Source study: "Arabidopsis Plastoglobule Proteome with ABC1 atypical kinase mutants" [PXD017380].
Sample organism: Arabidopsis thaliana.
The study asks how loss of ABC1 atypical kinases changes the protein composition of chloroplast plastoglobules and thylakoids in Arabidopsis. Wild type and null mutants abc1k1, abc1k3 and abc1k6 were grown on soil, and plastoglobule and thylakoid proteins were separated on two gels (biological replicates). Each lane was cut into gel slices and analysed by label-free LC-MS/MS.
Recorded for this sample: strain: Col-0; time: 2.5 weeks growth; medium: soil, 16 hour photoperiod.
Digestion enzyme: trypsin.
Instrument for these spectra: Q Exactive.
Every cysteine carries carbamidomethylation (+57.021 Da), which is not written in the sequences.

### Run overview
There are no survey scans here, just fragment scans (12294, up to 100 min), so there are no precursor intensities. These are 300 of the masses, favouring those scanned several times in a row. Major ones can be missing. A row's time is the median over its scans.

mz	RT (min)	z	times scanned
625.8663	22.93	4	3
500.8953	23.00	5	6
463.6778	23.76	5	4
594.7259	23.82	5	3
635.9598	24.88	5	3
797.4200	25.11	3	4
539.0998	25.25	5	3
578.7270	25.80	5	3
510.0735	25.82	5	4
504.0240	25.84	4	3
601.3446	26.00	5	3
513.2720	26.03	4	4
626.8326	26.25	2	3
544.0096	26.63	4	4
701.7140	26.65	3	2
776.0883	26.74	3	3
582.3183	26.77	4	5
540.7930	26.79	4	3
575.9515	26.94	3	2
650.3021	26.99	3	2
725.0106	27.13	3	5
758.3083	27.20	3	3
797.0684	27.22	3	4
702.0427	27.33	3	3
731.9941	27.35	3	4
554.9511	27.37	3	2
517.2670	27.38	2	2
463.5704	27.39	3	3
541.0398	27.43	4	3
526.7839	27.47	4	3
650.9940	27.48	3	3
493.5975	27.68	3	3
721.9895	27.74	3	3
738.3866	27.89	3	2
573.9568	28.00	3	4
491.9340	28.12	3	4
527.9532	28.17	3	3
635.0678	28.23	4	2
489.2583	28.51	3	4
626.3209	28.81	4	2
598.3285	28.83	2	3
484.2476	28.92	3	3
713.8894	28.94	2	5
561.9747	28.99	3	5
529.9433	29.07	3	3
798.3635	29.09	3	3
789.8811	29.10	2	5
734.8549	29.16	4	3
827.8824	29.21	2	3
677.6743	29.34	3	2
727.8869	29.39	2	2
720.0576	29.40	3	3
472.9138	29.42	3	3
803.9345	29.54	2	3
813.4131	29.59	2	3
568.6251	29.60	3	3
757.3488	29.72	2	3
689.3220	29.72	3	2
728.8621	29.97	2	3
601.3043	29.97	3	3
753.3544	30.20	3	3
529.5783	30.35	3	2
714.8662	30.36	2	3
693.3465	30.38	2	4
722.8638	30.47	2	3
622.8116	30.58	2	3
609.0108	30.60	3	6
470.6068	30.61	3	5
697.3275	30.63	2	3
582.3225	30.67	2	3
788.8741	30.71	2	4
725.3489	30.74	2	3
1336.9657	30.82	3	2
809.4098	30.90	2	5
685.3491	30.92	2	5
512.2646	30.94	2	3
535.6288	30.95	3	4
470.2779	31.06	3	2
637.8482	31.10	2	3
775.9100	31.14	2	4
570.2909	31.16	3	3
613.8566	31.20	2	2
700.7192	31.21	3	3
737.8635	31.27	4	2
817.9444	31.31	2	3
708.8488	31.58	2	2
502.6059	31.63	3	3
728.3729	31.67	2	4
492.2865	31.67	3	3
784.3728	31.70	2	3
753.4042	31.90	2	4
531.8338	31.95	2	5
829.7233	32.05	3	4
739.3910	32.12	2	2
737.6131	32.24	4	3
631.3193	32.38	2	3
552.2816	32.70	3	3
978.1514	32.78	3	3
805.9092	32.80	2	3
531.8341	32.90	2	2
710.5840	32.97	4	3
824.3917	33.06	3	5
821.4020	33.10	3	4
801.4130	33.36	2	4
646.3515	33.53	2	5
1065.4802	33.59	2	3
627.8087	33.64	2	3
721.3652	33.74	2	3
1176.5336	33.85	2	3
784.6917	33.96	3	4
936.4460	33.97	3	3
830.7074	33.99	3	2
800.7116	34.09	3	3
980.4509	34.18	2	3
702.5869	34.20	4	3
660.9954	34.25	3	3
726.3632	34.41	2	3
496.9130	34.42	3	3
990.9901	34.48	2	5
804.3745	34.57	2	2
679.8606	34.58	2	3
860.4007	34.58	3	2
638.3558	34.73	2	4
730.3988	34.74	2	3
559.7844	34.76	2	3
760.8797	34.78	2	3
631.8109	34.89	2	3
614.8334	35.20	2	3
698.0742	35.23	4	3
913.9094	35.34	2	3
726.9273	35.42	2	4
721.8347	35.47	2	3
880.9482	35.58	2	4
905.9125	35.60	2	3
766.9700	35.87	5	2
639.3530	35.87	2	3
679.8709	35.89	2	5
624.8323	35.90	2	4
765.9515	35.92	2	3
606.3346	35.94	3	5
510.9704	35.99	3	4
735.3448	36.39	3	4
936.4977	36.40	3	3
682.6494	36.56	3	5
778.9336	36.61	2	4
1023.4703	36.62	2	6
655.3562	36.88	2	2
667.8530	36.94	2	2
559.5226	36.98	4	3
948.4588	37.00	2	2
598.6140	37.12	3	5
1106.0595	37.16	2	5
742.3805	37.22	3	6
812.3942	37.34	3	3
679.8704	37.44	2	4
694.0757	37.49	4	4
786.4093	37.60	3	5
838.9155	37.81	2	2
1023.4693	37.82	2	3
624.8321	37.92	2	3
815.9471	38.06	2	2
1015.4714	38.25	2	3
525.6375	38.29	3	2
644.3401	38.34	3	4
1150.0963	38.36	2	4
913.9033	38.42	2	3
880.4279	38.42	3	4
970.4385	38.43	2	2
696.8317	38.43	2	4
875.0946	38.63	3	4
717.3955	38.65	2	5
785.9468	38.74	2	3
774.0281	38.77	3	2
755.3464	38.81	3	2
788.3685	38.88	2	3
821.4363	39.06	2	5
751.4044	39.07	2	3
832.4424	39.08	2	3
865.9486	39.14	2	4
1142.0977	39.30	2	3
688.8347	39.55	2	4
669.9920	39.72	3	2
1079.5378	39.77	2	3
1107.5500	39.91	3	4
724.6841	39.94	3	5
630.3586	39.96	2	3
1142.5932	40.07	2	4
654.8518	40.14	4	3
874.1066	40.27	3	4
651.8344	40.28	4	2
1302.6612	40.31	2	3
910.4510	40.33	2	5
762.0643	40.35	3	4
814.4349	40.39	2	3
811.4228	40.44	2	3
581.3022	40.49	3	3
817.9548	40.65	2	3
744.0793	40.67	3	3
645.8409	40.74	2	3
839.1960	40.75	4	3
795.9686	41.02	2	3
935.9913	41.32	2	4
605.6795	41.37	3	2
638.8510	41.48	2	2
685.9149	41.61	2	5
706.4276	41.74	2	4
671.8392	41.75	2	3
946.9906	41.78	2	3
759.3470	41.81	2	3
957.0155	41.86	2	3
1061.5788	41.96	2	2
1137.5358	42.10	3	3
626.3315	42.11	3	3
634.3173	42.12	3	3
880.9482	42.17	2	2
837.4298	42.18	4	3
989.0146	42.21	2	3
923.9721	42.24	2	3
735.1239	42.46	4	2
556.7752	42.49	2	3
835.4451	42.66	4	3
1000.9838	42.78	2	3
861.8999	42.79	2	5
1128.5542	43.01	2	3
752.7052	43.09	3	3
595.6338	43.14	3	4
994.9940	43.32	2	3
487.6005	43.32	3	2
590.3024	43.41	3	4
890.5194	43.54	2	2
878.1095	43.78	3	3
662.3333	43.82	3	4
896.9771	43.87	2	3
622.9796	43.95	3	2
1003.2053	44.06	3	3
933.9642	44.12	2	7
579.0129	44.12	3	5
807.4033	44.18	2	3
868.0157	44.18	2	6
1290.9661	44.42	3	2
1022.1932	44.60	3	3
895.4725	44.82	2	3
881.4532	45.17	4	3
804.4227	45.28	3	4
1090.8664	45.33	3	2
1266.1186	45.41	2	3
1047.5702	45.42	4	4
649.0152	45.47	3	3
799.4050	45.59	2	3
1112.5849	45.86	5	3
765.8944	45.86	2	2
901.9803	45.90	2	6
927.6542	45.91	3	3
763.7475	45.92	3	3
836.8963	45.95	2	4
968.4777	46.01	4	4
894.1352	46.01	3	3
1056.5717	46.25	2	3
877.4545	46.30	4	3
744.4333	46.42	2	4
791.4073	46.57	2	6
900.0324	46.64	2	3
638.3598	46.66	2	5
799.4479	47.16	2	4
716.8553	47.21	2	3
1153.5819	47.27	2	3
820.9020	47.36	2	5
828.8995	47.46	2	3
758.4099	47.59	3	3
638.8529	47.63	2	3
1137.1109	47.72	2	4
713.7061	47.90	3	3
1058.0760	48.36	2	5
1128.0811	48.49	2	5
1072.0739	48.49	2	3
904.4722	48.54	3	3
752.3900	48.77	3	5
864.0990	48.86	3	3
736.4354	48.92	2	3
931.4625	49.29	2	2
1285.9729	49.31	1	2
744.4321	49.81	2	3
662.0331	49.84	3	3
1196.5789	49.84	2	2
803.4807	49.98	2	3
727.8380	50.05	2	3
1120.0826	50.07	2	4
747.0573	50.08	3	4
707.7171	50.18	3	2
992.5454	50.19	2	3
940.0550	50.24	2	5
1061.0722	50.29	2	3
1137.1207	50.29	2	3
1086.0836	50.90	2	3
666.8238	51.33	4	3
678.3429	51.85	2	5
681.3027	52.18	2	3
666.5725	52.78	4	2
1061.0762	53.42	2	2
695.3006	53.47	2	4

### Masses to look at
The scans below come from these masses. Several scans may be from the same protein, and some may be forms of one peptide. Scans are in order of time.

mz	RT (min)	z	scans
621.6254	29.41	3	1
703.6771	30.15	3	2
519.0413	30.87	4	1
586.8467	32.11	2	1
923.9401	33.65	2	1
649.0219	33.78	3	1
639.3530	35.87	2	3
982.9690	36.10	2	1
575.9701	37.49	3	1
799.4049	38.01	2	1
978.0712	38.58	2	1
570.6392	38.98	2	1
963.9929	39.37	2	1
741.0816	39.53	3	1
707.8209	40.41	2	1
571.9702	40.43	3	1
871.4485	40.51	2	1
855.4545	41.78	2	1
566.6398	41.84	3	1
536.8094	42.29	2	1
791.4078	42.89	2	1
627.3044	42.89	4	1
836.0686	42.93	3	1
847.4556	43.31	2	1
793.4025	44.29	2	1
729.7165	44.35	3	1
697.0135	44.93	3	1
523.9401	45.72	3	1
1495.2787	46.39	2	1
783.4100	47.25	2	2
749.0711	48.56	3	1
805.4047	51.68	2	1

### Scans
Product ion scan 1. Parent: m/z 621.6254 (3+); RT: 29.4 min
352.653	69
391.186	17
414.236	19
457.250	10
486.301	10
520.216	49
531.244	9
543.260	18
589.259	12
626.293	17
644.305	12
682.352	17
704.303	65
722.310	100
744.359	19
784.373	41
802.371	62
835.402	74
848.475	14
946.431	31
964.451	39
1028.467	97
Proposed peptides:
- IHYETTGPEIW[Oxidation]EDTR (likely)
Marked peaks: y3 = 391.19, y5 = 722.31, y6 = 835.40, y7 = 964.45, y8²⁺ = 531.24, b4 = 543.26, b5 = 644.31, b7 = 802.37, b9 = 1028.47, y5-H2O = 704.30, y5-H2O²⁺ = 352.65, y7-H2O = 946.43, b5-H2O = 626.29, b7-H2O = 784.37

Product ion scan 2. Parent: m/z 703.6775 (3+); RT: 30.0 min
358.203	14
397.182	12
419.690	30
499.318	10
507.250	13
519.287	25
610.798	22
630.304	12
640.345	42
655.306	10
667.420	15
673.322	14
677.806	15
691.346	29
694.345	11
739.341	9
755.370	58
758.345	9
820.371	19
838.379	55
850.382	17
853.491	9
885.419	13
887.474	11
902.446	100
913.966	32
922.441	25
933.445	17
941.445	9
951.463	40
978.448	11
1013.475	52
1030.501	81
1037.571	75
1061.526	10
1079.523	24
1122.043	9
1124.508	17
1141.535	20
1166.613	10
Proposed peptides:
- KTPNSYM[Oxidation]LQQFDNPANPK (confident)
Marked peaks: y3 = 358.20, y6 = 640.35, y7 = 755.37, y8 = 902.45, y9 = 1030.50, b6 = 691.35, b7 = 838.38, b7²⁺ = 419.69, b8 = 951.46, b9 = 1079.52, b16²⁺ = 933.45, y8-NH3 = 885.42, y9-NH3 = 1013.48, y10-NH3 = 1141.54, b6-H2O = 673.32, b7-H2O = 820.37, b9-H2O = 1061.53, internal-NPAN = 397.18

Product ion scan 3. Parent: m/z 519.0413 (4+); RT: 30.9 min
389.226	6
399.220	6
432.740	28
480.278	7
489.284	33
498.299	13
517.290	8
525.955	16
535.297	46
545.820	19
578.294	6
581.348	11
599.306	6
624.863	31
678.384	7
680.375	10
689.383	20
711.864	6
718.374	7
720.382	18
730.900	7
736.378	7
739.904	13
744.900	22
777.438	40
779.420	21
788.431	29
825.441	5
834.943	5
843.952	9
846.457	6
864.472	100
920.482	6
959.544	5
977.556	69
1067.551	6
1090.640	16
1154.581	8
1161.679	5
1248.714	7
Proposed peptides:
- VIGVEPTESAILSGGKPGPHK (confident)
Marked peaks: y5 = 535.30, y8 = 777.44, y8²⁺ = 389.23, y9 = 864.47, y9²⁺ = 432.74, y10 = 977.56, y10²⁺ = 489.28, y11 = 1090.64, y11²⁺ = 545.82, y12 = 1161.68, y12²⁺ = 581.35, y13 = 1248.71, y13²⁺ = 624.86, y14²⁺ = 689.38, y15²⁺ = 739.90, y16²⁺ = 788.43, y16³⁺ = 525.96, b5 = 498.30, b8 = 825.44, y9-H2O = 846.46, y10-H2O = 959.54, y14-H2O²⁺ = 680.38, y15-H2O²⁺ = 730.90, y16-H2O²⁺ = 779.42, y17-H2O²⁺ = 843.95, b5-H2O = 480.28, b7-H2O = 678.38, internal-PTESAI = 599.31

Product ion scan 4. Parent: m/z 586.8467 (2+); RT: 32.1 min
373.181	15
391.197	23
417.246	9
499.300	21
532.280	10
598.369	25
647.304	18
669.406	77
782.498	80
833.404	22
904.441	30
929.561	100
Proposed peptides:
- DKFIAVGLGPR (confident)
Marked peaks: y5 = 499.30, y6 = 598.37, y7 = 669.41, y8 = 782.50, y9 = 929.56, b3 = 391.20

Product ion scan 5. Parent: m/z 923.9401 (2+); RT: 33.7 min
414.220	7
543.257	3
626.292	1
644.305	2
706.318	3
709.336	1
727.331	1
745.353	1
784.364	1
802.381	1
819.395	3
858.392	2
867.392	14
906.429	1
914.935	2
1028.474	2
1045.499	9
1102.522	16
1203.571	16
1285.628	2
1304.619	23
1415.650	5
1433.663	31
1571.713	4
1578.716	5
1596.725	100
Proposed peptides:
- IHYETTGPEIWEDTR (confident)
Marked peaks: y5 = 706.32, y6 = 819.40, y8 = 1045.50, y9 = 1102.52, y10 = 1203.57, y11 = 1304.62, y12 = 1433.66, y13 = 1596.73, y14²⁺ = 867.39, b3 = 414.22, b4 = 543.26, b5 = 644.31, b6 = 745.35, b7 = 802.38, b9 = 1028.47, b13 = 1571.71, y12-H2O = 1415.65, y13-H2O = 1578.72, y14-H2O²⁺ = 858.39, b5-H2O = 626.29, b7-H2O = 784.36, p-H2O²⁺ = 914.94

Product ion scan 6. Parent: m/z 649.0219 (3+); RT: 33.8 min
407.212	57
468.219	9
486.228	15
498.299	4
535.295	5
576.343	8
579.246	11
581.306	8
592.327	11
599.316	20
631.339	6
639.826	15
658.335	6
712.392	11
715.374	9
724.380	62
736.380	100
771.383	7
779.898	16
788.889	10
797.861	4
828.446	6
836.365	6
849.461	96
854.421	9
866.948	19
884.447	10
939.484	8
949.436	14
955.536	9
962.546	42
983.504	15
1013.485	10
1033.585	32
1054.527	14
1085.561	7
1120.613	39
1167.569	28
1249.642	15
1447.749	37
Relative to scan 3, the neutral mass is about 128.09 Da lighter. Recurring here: scan 3's b5. Moved by the same mass: scan 3's y9 to 736.38 (y8 here), y10 to 849.46 (y9 here), y11 to 962.55 (y10 here), y12 to 1033.59 (y11 here), y13 to 1120.61 (y12 here).
Proposed peptides:
- VIGVEPTESAILSGGKPGPH (confident)
Marked peaks: y5 = 535.30, y6 = 592.33, y8 = 736.38, y9 = 849.46, y10 = 962.55, y11 = 1033.59, y12 = 1120.61, y13 = 1249.64, y15 = 1447.75, y15²⁺ = 724.38, y16²⁺ = 788.89, y18²⁺ = 866.95, b5 = 498.30, b10 = 983.50, y15-H2O²⁺ = 715.37, y16-H2O²⁺ = 779.90

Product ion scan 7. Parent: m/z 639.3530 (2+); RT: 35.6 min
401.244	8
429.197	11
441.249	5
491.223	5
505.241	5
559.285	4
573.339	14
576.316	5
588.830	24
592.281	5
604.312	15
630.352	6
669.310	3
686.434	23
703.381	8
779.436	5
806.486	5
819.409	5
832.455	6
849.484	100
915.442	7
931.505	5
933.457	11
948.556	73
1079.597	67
Proposed peptides:
- TPMVYLNNVVK (confident)
Marked peaks: y5 = 573.34, y7 = 849.48, y8 = 948.56, y9 = 1079.60, y10²⁺ = 588.83, b5 = 592.28, b7 = 819.41, b8 = 933.46, y7-NH3 = 832.46, b8-H2O = 915.44, p-H2O²⁺ = 630.35, internal-LNNV = 441.25, internal-YLNN = 505.24

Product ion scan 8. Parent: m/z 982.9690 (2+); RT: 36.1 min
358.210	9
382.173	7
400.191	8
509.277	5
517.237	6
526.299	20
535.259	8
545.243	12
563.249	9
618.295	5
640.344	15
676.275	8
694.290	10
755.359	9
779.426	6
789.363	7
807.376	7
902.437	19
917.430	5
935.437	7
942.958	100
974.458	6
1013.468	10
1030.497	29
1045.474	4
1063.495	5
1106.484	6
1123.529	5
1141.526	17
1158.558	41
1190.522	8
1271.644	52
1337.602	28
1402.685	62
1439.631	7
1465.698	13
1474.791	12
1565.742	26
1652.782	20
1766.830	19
Relative to scan 2, the neutral mass is about 144.09 Da lighter. Recurring here: scan 2's y3, y6, y8 and y9. Moved by the same mass: scan 2's b7 to 694.29 (b6 here), b8 to 807.38 (b7 here), b9 to 935.44 (b8 here).
Proposed peptides:
- TPNSYMLQQFDNPANPK (confident)
Marked peaks: y3 = 358.21, y5 = 526.30, y6 = 640.34, y8 = 902.44, y9 = 1030.50, y10 = 1158.56, y11 = 1271.64, y12 = 1402.69, y13 = 1565.74, y14 = 1652.78, y15 = 1766.83, b5 = 563.25, b6 = 694.29, b7 = 807.38, b8 = 935.44, b9 = 1063.50, b12 = 1439.63, y5-NH3 = 509.28, y9-NH3 = 1013.47, y10-NH3 = 1141.53, b4-H2O = 382.17, b5-H2O = 545.24, b6-H2O = 676.28, b7-H2O = 789.36, b8-H2O = 917.43, b9-H2O = 1045.47, p-NH3²⁺ = 974.46

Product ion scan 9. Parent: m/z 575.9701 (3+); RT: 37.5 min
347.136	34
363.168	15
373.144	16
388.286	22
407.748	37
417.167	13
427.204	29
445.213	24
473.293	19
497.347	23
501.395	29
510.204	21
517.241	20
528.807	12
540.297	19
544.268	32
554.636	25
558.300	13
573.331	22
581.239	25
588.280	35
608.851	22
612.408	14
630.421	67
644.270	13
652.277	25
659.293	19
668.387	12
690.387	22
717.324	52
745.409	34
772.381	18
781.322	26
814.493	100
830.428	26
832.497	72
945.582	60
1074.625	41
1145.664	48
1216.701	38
Proposed peptides:
- M[Oxidation]AQYAAELW[Oxidation]ELLKK (probable)
Marked peaks: y5 = 630.42, y6 = 832.50, y7 = 945.58, y7²⁺ = 473.29, y8 = 1074.63, y9 = 1145.66, y9²⁺ = 573.33, y10 = 1216.70, y10²⁺ = 608.85, y11²⁺ = 690.39, b3 = 347.14, b4 = 510.20, b5 = 581.24, b6 = 652.28, b7 = 781.32, y5-H2O = 612.41, y6-H2O = 814.49, y6-H2O²⁺ = 407.75, y8-H2O²⁺ = 528.81, y12-H2O²⁺ = 745.41, b5-CH4SO = 517.24, b6-CH4SO = 588.28, b7-CH4SO = 717.32, p-CH4SO³⁺ = 554.64, internal-AQY = 363.17, internal-ELW[Oxidation] = 445.21

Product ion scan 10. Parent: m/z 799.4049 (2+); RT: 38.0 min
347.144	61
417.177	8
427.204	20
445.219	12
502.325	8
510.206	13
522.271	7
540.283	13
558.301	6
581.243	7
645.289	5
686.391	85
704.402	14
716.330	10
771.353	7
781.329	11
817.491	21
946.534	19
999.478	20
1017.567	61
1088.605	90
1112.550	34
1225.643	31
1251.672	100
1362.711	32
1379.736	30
Relative to scan 9, the neutral mass is about 128.09 Da lighter. Shared peaks include scan 9's b3, b4, b5 and b7. Shifted by that mass: that scan's y5 to 502.33 (y4 here), y6 to 704.40 (y5 here), y7 to 817.49 (y6 here), y8 to 946.53 (y7 here), y9 to 1017.57 (y8 here).
Proposed peptides:
- M[Oxidation]AQYAAELW[Oxidation]ELLK (probable)
Marked peaks: y4 = 502.33, y5 = 704.40, y6 = 817.49, y7 = 946.53, y8 = 1017.57, y9 = 1088.61, y10 = 1251.67, y11 = 1379.74, b3 = 347.14, b4 = 510.21, b5 = 581.24, b7 = 781.33, y5-H2O = 686.39, y11-NH3 = 1362.71, internal-LW[Oxidation]EL = 558.30

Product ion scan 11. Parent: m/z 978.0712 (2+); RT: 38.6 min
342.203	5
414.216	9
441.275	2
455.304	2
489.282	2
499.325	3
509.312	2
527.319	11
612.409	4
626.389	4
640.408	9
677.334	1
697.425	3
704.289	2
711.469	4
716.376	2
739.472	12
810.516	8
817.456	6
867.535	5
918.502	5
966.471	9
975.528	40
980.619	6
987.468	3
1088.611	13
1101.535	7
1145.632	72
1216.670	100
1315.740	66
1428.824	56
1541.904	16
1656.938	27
Proposed peptides:
- GKIDILVAGIGTGGTITGVGR (confident)
Marked peaks: y5 = 489.28, y9 = 817.46, y10 = 918.50, y11 = 975.53, y12 = 1088.61, y13 = 1145.63, y14 = 1216.67, y15 = 1315.74, y16 = 1428.82, y17 = 1541.90, y18 = 1656.94, b5 = 527.32, b6 = 640.41, b7 = 739.47, b8 = 810.52, b9 = 867.54, b10 = 980.62, b5-H2O = 509.31, a5 = 499.33, a6 = 612.41, internal-IDI = 342.20, internal-DILV = 441.28

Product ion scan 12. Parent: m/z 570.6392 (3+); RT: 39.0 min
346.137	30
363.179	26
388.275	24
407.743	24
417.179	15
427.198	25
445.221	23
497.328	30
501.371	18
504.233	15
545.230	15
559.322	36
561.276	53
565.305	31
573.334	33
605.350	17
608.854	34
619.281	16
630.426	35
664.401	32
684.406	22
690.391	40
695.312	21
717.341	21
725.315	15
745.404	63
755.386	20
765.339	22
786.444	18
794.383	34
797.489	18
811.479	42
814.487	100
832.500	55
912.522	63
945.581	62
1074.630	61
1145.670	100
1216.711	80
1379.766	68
Compared with scan 9, the neutral mass is about 15.99 Da lighter. The peaks in common include scan 9's y6, y7, y8, y9, y9²⁺, y10, y10²⁺ and y11²⁺. Moved by the same mass: that scan's b7 to 765.34.
Proposed peptides:
- MAQYAAELW[Oxidation]ELLKK (probable)
Marked peaks: y4 = 501.37, y5 = 630.43, y6 = 832.50, y7 = 945.58, y8 = 1074.63, y9 = 1145.67, y9²⁺ = 573.33, y10 = 1216.71, y10²⁺ = 608.85, y11 = 1379.77, y11²⁺ = 690.39, b7 = 765.34, y6-H2O = 814.49, y6-H2O²⁺ = 407.74, y12-H2O²⁺ = 745.40

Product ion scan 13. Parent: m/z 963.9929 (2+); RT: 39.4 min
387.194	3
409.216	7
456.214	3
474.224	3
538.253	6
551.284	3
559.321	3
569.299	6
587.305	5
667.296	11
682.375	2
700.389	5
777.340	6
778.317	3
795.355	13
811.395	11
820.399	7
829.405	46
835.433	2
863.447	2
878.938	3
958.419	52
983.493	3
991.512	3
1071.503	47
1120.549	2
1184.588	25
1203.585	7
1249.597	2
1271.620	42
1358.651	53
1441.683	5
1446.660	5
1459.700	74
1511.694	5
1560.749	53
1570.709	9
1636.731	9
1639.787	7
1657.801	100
Proposed peptides:
- LGVPTTSSLLYQEEFDK (confident)
Marked peaks: y4 = 538.25, y5 = 667.30, y6 = 795.36, y7 = 958.42, y8 = 1071.50, y9 = 1184.59, y10 = 1271.62, y11 = 1358.65, y12 = 1459.70, y13 = 1560.75, y14 = 1657.80, y14²⁺ = 829.41, y15²⁺ = 878.94, y6-H2O = 777.34, y12-H2O = 1441.68, y14-H2O = 1639.79, y14-H2O²⁺ = 820.40, internal-PTTSS = 474.22, internal-PTTSSL = 587.31

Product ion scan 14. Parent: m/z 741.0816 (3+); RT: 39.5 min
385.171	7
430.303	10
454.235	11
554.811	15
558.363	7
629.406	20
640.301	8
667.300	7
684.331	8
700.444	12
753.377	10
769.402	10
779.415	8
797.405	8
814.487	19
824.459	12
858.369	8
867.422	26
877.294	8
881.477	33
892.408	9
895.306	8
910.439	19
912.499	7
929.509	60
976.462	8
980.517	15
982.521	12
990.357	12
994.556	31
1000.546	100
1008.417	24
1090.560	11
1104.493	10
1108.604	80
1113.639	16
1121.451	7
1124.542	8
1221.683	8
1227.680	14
Proposed peptides:
- IKPEAGVEGLNIADNAAQLIGK (confident)
Marked peaks: y4 = 430.30, y5 = 558.36, y6 = 629.41, y7 = 700.44, y8 = 814.49, y9 = 929.51, y10 = 1000.55, y11 = 1113.64, y12 = 1227.68, b8 = 824.46, b9 = 881.48, b10 = 994.56, b11 = 1108.60, b11²⁺ = 554.81, b12 = 1221.68, y9-NH3 = 912.50, y10-H2O = 982.52, internal-PEAGV = 454.24

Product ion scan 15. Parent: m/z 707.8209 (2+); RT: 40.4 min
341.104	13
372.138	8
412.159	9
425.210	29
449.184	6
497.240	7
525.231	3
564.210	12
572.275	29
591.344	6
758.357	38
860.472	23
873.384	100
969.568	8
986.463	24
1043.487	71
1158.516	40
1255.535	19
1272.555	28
Proposed peptides:
- AANDGIDWFDYK (confident)
Marked peaks: y3 = 425.21, y4 = 572.28, y5 = 758.36, y6 = 873.38, y7 = 986.46, y8 = 1043.49, y9 = 1158.52, y10 = 1272.56, y10-NH3 = 1255.54, b6-NH3 = 525.23, internal-DWF = 449.18, internal-DWFD = 564.21

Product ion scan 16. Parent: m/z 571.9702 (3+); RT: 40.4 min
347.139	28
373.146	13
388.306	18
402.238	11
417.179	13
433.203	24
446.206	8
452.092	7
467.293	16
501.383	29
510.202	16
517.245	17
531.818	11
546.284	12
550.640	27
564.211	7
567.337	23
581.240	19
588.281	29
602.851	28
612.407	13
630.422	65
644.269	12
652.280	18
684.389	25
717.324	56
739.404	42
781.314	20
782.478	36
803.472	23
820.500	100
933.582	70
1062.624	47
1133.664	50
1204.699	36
Compared with scan 9, the neutral mass is about 12.00 Da lighter. Shared peaks include scan 9's b3, b4, b5, b6, b7 and y5. Shifted by that mass, divided by the ion's charge: that scan's y6 to 820.50, y7 to 933.58, y7²⁺ to 467.29, y8 to 1062.62, y9 to 1133.66.
Proposed peptides:
- M[Oxidation]AQYAAELW[Trp->Kynurenin]ELLKK (probable)
Marked peaks: y4 = 501.38, y5 = 630.42, y6 = 820.50, y7 = 933.58, y7²⁺ = 467.29, y8 = 1062.62, y8²⁺ = 531.82, y9 = 1133.66, y9²⁺ = 567.34, y10 = 1204.70, y10²⁺ = 602.85, y11²⁺ = 684.39, b3 = 347.14, b4 = 510.20, b5 = 581.24, b6 = 652.28, b7 = 781.31, y5-H2O = 612.41, y6-NH3 = 803.47, y6-NH3²⁺ = 402.24, y12-H2O²⁺ = 739.40, b4-CH4SO = 446.21, b5-CH4SO = 517.25, b5-NH3 = 564.21, b6-CH4SO = 588.28, b7-CH4SO = 717.32, p-CH4SO³⁺ = 550.64

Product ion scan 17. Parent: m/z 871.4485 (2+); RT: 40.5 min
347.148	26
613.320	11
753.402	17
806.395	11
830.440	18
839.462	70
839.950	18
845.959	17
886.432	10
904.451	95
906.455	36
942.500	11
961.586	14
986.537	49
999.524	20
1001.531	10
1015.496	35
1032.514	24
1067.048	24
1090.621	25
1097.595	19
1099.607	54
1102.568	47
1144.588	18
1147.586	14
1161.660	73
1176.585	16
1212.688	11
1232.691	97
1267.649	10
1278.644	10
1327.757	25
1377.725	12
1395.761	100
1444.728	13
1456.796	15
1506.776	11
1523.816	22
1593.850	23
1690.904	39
Proposed peptides:
- M[Oxidation]AQYAAELW[Dioxidation]ELLKK (unlikely)
Marked peaks: y7 = 961.59, y8 = 1090.62, y9 = 1161.66, y10 = 1232.69, y11 = 1395.76, y12 = 1523.82, y12-H2O²⁺ = 753.40

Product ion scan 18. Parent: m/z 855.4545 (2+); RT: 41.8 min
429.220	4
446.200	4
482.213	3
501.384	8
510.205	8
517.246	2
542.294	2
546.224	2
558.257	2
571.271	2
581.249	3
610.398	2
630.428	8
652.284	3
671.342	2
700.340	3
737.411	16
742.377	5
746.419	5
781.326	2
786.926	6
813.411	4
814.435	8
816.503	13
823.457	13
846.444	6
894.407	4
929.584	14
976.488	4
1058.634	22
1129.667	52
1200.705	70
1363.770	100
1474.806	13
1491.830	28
Compared with scan 9, this peptide measures about 15.99 Da lighter. Recurring here: that scan's b4, b5, b6, b7 and y5. Shifted by that mass: scan 9's y6 to 816.50, y7 to 929.58, y8 to 1058.63, y9 to 1129.67, y10 to 1200.71.
Proposed peptides:
- M[Oxidation]AQYAAELWELLKK (confident)
Marked peaks: y4 = 501.38, y5 = 630.43, y6 = 816.50, y7 = 929.58, y8 = 1058.63, y9 = 1129.67, y10 = 1200.71, y11 = 1363.77, y12 = 1491.83, y12²⁺ = 746.42, b4 = 510.21, b5 = 581.25, b6 = 652.28, b7 = 781.33, b8 = 894.41, y12-NH3 = 1474.81, y12-H2O²⁺ = 737.41, b5-CH4SO = 517.25, a4 = 482.21, p-CH4SO²⁺ = 823.46, p-H2O²⁺ = 846.44, internal-ELWE = 558.26

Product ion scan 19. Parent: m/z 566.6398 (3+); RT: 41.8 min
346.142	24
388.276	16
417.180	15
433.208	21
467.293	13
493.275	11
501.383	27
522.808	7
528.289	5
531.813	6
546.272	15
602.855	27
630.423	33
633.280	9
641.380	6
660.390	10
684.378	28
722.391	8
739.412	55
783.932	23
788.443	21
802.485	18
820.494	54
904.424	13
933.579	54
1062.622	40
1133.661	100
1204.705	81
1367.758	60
Relative to scan 16, this peptide measures about 15.99 Da lighter. Shared peaks include that scan's y7, y7²⁺, y8, y8²⁺, y9, y10, y10²⁺ and y11²⁺.
Proposed peptides:
- MAQYAAELW[Trp->Kynurenin]ELLKK (probable)
Marked peaks: y4 = 501.38, y5 = 630.42, y6 = 820.49, y7 = 933.58, y7²⁺ = 467.29, y8 = 1062.62, y8²⁺ = 531.81, y9 = 1133.66, y10 = 1204.71, y10²⁺ = 602.86, y11 = 1367.76, y11²⁺ = 684.38, y13²⁺ = 783.93, y6-H2O = 802.49, y8-H2O²⁺ = 522.81, y12-H2O²⁺ = 739.41, internal-ELW[Trp->Kynurenin] = 433.21

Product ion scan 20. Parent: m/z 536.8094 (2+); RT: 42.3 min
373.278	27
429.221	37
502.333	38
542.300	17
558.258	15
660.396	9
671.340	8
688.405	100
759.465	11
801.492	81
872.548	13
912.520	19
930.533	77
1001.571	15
Proposed peptides:
- AAELWELLK (confident)
Marked peaks: y3 = 373.28, y5 = 688.41, y6 = 801.49, y7 = 930.53, y8 = 1001.57, y7-H2O = 912.52, internal-LWEL = 542.30, internal-ELWE = 558.26

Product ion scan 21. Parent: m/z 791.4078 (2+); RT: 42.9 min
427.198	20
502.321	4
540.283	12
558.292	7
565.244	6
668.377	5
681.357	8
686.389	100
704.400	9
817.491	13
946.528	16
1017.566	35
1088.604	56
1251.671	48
Against scan 10, this peptide measures about 15.99 Da lighter. The peaks in common include scan 10's y4, y5, y6, y7, y8, y9 and y10. Moved by the same mass: that scan's b5 to 565.24.
Proposed peptides:
- MAQYAAELW[Oxidation]ELLK (probable)
Marked peaks: y4 = 502.32, y5 = 704.40, y6 = 817.49, y7 = 946.53, y8 = 1017.57, y9 = 1088.60, y10 = 1251.67, b5 = 565.24, y5-H2O = 686.39, y11-H2O²⁺ = 681.36, internal-LW[Oxidation]EL = 558.29

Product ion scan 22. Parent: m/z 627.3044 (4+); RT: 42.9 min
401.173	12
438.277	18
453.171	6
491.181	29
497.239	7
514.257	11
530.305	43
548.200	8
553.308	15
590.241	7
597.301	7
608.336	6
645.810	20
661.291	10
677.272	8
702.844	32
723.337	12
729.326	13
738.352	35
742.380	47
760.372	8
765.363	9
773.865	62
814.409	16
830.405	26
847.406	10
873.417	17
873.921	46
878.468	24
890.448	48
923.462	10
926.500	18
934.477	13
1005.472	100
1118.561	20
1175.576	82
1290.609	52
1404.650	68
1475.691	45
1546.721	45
Proposed peptides:
- GIDDIM[Oxidation]VSLAANDGIDW[Trp->Kynurenin]FDYKK (probable)
Marked peaks: y3 = 438.28, y4 = 553.31, y6 = 890.45, y7 = 1005.47, y8 = 1118.56, y9 = 1175.58, y10 = 1290.61, y10²⁺ = 645.81, y11 = 1404.65, y11²⁺ = 702.84, y12 = 1475.69, y12²⁺ = 738.35, y13 = 1546.72, y13²⁺ = 773.87, y14²⁺ = 830.41, y15²⁺ = 873.92, y16²⁺ = 923.46, b4 = 401.17, b5 = 514.26, b6 = 661.29, b7 = 760.37, b8 = 847.41, y6-NH3 = 873.42, y12-H2O²⁺ = 729.33, y13-NH3²⁺ = 765.36, internal-DDIM[Oxidation] = 491.18

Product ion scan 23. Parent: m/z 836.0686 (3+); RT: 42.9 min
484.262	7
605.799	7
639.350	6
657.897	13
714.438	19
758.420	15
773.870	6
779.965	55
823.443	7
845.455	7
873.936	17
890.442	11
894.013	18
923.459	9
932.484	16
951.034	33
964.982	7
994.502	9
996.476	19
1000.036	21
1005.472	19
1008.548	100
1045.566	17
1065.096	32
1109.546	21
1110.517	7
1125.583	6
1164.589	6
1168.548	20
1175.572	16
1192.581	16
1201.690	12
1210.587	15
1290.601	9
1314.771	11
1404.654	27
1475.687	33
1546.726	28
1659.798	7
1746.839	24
Same neutral mass as scan 22, in a different charge state and at about the same time. The peaks in common include scan 22's y9, y10, y11, y12, y13, y13²⁺, y15²⁺ and y16²⁺.
Proposed peptides:
- GIDDIM[Oxidation]VSLAANDGIDW[Trp->Kynurenin]FDYKK (probable)
Marked peaks: y6 = 890.44, y7 = 1005.47, y9 = 1175.57, y10 = 1290.60, y11 = 1404.65, y12 = 1475.69, y13 = 1546.73, y13²⁺ = 773.87, y14 = 1659.80, y15 = 1746.84, y15²⁺ = 873.94, y16²⁺ = 923.46, y20²⁺ = 1168.55

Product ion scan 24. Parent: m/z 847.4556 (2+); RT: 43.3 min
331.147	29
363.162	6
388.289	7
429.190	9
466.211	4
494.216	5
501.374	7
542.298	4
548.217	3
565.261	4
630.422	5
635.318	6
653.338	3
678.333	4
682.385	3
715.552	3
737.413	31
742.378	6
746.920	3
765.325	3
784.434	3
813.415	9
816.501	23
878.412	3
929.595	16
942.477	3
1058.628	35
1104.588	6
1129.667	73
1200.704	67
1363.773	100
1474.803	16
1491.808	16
Against scan 19, this peptide measures about 4.00 Da lighter. Shared peaks include that scan's y4 and y5. Shifted by that mass: that scan's y6 to 816.50, y7 to 929.60, y8 to 1058.63, y9 to 1129.67, y10 to 1200.70.
Proposed peptides:
- MAQYAAELWELLKK (confident)
Marked peaks: y3 = 388.29, y4 = 501.37, y5 = 630.42, y6 = 816.50, y7 = 929.60, y8 = 1058.63, y9 = 1129.67, y10 = 1200.70, y11 = 1363.77, y11²⁺ = 682.39, y12 = 1491.81, b3 = 331.15, b4 = 494.22, b7 = 765.33, b8 = 878.41, y12-NH3 = 1474.80, y12-H2O²⁺ = 737.41, b5-NH3 = 548.22, a4 = 466.21, internal-LWEL = 542.30

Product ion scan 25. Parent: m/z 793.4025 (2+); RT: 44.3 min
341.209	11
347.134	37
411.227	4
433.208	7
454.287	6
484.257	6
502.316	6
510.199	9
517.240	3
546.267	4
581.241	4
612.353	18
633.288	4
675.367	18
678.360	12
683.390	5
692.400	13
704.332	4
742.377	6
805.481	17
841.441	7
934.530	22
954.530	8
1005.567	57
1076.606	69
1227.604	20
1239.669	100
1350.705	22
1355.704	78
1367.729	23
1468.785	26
Compared with scan 10, this peptide measures about 12.00 Da lighter. Shared peaks include that scan's b4 and b5. Shifted by that mass: scan 10's y5 to 692.40, y6 to 805.48, y7 to 934.53, y8 to 1005.57, y9 to 1076.61.
Proposed peptides:
- M[Oxidation]AQYAAELW[Trp->Kynurenin]ELLK (probable)
Marked peaks: y5 = 692.40, y6 = 805.48, y7 = 934.53, y8 = 1005.57, y9 = 1076.61, y10 = 1239.67, y11 = 1367.73, b4 = 510.20, b5 = 581.24, y5-NH3 = 675.37, y11-NH3 = 1350.71, b5-CH4SO = 517.24, internal-ELW[Trp->Kynurenin] = 433.21

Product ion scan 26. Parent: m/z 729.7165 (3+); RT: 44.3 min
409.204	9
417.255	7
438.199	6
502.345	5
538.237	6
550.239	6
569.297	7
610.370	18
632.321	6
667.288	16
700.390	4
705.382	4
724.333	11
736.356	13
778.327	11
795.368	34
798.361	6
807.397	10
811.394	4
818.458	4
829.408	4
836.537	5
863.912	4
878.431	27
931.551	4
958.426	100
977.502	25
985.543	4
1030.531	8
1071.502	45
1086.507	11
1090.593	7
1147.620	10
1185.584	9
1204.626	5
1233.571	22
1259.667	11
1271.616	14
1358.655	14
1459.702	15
Relative to scan 13, the neutral mass is about 260.16 Da heavier. Shared peaks include that scan's y5, y6, y7, y8, y10, y11, y12 and y14²⁺.
Proposed peptides:
- LFLGVPTTSSLLYQEEFDK (confident)
Marked peaks: y3 = 409.20, y5 = 667.29, y6 = 795.37, y7 = 958.43, y8 = 1071.50, y10 = 1271.62, y11 = 1358.66, y12 = 1459.70, y14²⁺ = 829.41, y6-NH3 = 778.33, b10-H2O = 985.54

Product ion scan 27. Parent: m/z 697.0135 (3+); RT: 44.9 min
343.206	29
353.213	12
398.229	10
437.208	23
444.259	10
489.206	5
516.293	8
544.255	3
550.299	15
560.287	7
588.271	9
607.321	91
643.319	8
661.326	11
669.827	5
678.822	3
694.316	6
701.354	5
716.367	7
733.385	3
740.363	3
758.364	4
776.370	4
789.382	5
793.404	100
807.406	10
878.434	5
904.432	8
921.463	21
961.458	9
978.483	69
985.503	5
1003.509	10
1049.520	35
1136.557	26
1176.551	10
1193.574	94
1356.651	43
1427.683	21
Proposed peptides:
- GNLLYTAYGSAGQWGLFDR (confident)
Marked peaks: y4 = 550.30, y5 = 607.32, y6 = 793.40, y7 = 921.46, y8 = 978.48, y9 = 1049.52, y10 = 1136.56, y11 = 1193.57, y12 = 1356.65, y12²⁺ = 678.82, y13 = 1427.68, b7 = 733.39, y6-NH3 = 776.37, y7-NH3 = 904.43, y8-NH3 = 961.46, y11-NH3 = 1176.55, y12-H2O²⁺ = 669.83, b7-NH3 = 716.37, b8-H2O = 878.43

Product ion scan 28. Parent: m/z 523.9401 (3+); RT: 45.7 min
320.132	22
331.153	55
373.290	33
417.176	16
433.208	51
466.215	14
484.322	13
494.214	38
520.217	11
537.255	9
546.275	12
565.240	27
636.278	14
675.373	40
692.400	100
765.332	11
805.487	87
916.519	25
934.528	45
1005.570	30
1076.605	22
Proposed peptides:
- MAQYAAELW[Trp->Kynurenin]ELLK (possible)
Marked peaks: y3 = 373.29, y5 = 692.40, y6 = 805.49, y7 = 934.53, y8 = 1005.57, y9 = 1076.61, b4 = 494.21, b5 = 565.24, b6 = 636.28, b7 = 765.33, y4-H2O = 484.32, y5-NH3 = 675.37, y7-H2O = 916.52, a4 = 466.22, a5 = 537.26, internal-ELW[Trp->Kynurenin] = 433.21

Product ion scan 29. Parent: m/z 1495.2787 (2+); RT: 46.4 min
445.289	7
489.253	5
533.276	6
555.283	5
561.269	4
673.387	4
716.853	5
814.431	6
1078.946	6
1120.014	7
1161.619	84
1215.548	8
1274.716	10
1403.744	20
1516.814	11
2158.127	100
Proposed peptides:
- FEQGVIGTPQLTDSIEIPEYVEVLGQK (probable)
Marked peaks: y6 = 673.39, y10 = 1161.62, y11 = 1274.72, y12 = 1403.74, y13 = 1516.81, y19 = 2158.13, b5 = 561.27, a5 = 533.28, internal-PQLTD = 555.28

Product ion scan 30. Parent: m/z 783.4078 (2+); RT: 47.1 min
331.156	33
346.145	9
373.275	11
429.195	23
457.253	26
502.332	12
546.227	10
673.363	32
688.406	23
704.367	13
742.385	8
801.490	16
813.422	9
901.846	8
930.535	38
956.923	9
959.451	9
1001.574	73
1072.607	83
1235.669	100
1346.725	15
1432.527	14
Relative to scan 21, this peptide measures about 16.00 Da lighter. Recurring here: that scan's y4. Shifted by that mass: scan 21's y5 to 688.41, y6 to 801.49, y7 to 930.54, y8 to 1001.57, y9 to 1072.61.
Proposed peptides:
- MAQYAAELWELLK (confident)
Marked peaks: y4 = 502.33, y5 = 688.41, y6 = 801.49, y7 = 930.54, y8 = 1001.57, y9 = 1072.61, y10 = 1235.67, y7-NH3²⁺ = 457.25, y11-H2O²⁺ = 673.36

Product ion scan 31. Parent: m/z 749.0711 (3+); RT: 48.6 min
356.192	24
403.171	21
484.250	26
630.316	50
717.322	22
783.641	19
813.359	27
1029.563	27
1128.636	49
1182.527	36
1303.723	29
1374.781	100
Proposed peptides:
- [Acetyl]-AM[Oxidation]AALNQLFVVLASKPEQEK (probable)
Marked peaks: y5 = 630.32, y9 = 1029.56, y10 = 1128.64, y12 = 1374.78, b4 = 403.17

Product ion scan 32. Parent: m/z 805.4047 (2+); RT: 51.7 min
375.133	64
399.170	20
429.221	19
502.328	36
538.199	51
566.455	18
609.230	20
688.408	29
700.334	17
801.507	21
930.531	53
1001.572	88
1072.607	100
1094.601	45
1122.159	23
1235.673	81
Compared with scan 30, the neutral mass is about 43.99 Da heavier. Recurring here: scan 30's y4, y5, y7, y8, y9 and y10.
Proposed peptides:
- [Formyl]-M[Oxidation]AQYAAELWELLK (probable)
Marked peaks: y4 = 502.33, y5 = 688.41, y7 = 930.53, y8 = 1001.57, y9 = 1072.61, y10 = 1235.67, b3 = 375.13, b4 = 538.20, b5 = 609.23

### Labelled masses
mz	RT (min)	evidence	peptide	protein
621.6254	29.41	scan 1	IHYETTGPEIW[Oxidation]EDTR (uncertain)	OASB, if the peptide is right
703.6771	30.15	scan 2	KTPNSYM[Oxidation]LQQFDNPANPK	OASB
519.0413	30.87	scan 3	VIGVEPTESAILSGGKPGPHK	OASB
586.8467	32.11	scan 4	DKFIAVGLGPR	TL29
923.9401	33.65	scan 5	IHYETTGPEIWEDTR	OASB
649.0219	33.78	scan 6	VIGVEPTESAILSGGKPGPH	OASB
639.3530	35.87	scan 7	TPMVYLNNVVK	OASB
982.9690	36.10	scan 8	TPNSYMLQQFDNPANPK	OASB
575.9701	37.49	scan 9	M[Oxidation]AQYAAELW[Oxidation]ELLKK	LFNR2
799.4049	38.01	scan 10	M[Oxidation]AQYAAELW[Oxidation]ELLK	LFNR2
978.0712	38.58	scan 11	GKIDILVAGIGTGGTITGVGR	OASB
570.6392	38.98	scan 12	MAQYAAELW[Oxidation]ELLKK	LFNR2
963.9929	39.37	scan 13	LGVPTTSSLLYQEEFDK	LFNR2
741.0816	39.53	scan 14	IKPEAGVEGLNIADNAAQLIGK	OASB
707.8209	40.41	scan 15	AANDGIDWFDYK	LFNR2
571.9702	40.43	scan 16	M[Oxidation]AQYAAELW[Trp->Kynurenin]ELLKK	LFNR2
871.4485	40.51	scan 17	M[Oxidation]AQYAAELW[Dioxidation]ELLKK (only a guess)	LFNR2, if the peptide is right
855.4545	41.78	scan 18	M[Oxidation]AQYAAELWELLKK	LFNR2
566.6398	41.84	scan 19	MAQYAAELW[Trp->Kynurenin]ELLKK	LFNR2
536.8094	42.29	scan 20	AAELWELLK	LFNR2
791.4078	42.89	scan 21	MAQYAAELW[Oxidation]ELLK	LFNR2
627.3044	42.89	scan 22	GIDDIM[Oxidation]VSLAANDGIDW[Trp->Kynurenin]FDYKK	LFNR2
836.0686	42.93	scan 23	GIDDIM[Oxidation]VSLAANDGIDW[Trp->Kynurenin]FDYKK	LFNR2
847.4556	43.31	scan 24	MAQYAAELWELLKK	LFNR2
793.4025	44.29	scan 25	M[Oxidation]AQYAAELW[Trp->Kynurenin]ELLK	LFNR2
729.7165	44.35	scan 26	LFLGVPTTSSLLYQEEFDK	LFNR2
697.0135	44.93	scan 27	GNLLYTAYGSAGQWGLFDR	TL29
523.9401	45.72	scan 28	MAQYAAELW[Trp->Kynurenin]ELLK (only a guess)	LFNR2, if the peptide is right
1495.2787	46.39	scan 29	FEQGVIGTPQLTDSIEIPEYVEVLGQK	PAP2
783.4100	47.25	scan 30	MAQYAAELWELLK	LFNR2
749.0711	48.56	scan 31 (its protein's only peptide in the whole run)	[Acetyl]-AM[Oxidation]AALNQLFVVLASKPEQEK	T25N20.8 (Q9ZVZ5) (rests on one peptide)
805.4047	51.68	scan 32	[Formyl]-M[Oxidation]AQYAAELWELLK	LFNR2

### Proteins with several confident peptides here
- Scans 2, 3, 5, 6, 7, 8, 11 and 14: 8 peptides of Cysteine synthase, chloroplastic/chromoplastic (OASB, P47999). These scans cover residues 64-96, 208-261 and 272-292 of its 392 residues. Scan 1 may belong here too.
- Scans 4 and 27: 2 peptides of Thylakoid lumenal 29 kDa protein, chloroplastic (TL29, P82281). These scans cover residues 210-228 and 257-267 of its 349 residues.
- Scans 9, 10, 12, 13, 15, 16, 18, 19, 20, 21, 22, 23, 24, 25, 26, 30 and 32: 7 peptides of Ferredoxin--NADP reductase, leaf isozyme 2, chloroplastic (LFNR2, Q8W493). These scans cover residues 255-273, 306-319 and 335-356 of its 369 residues. Scans 17 and 28 may belong here too.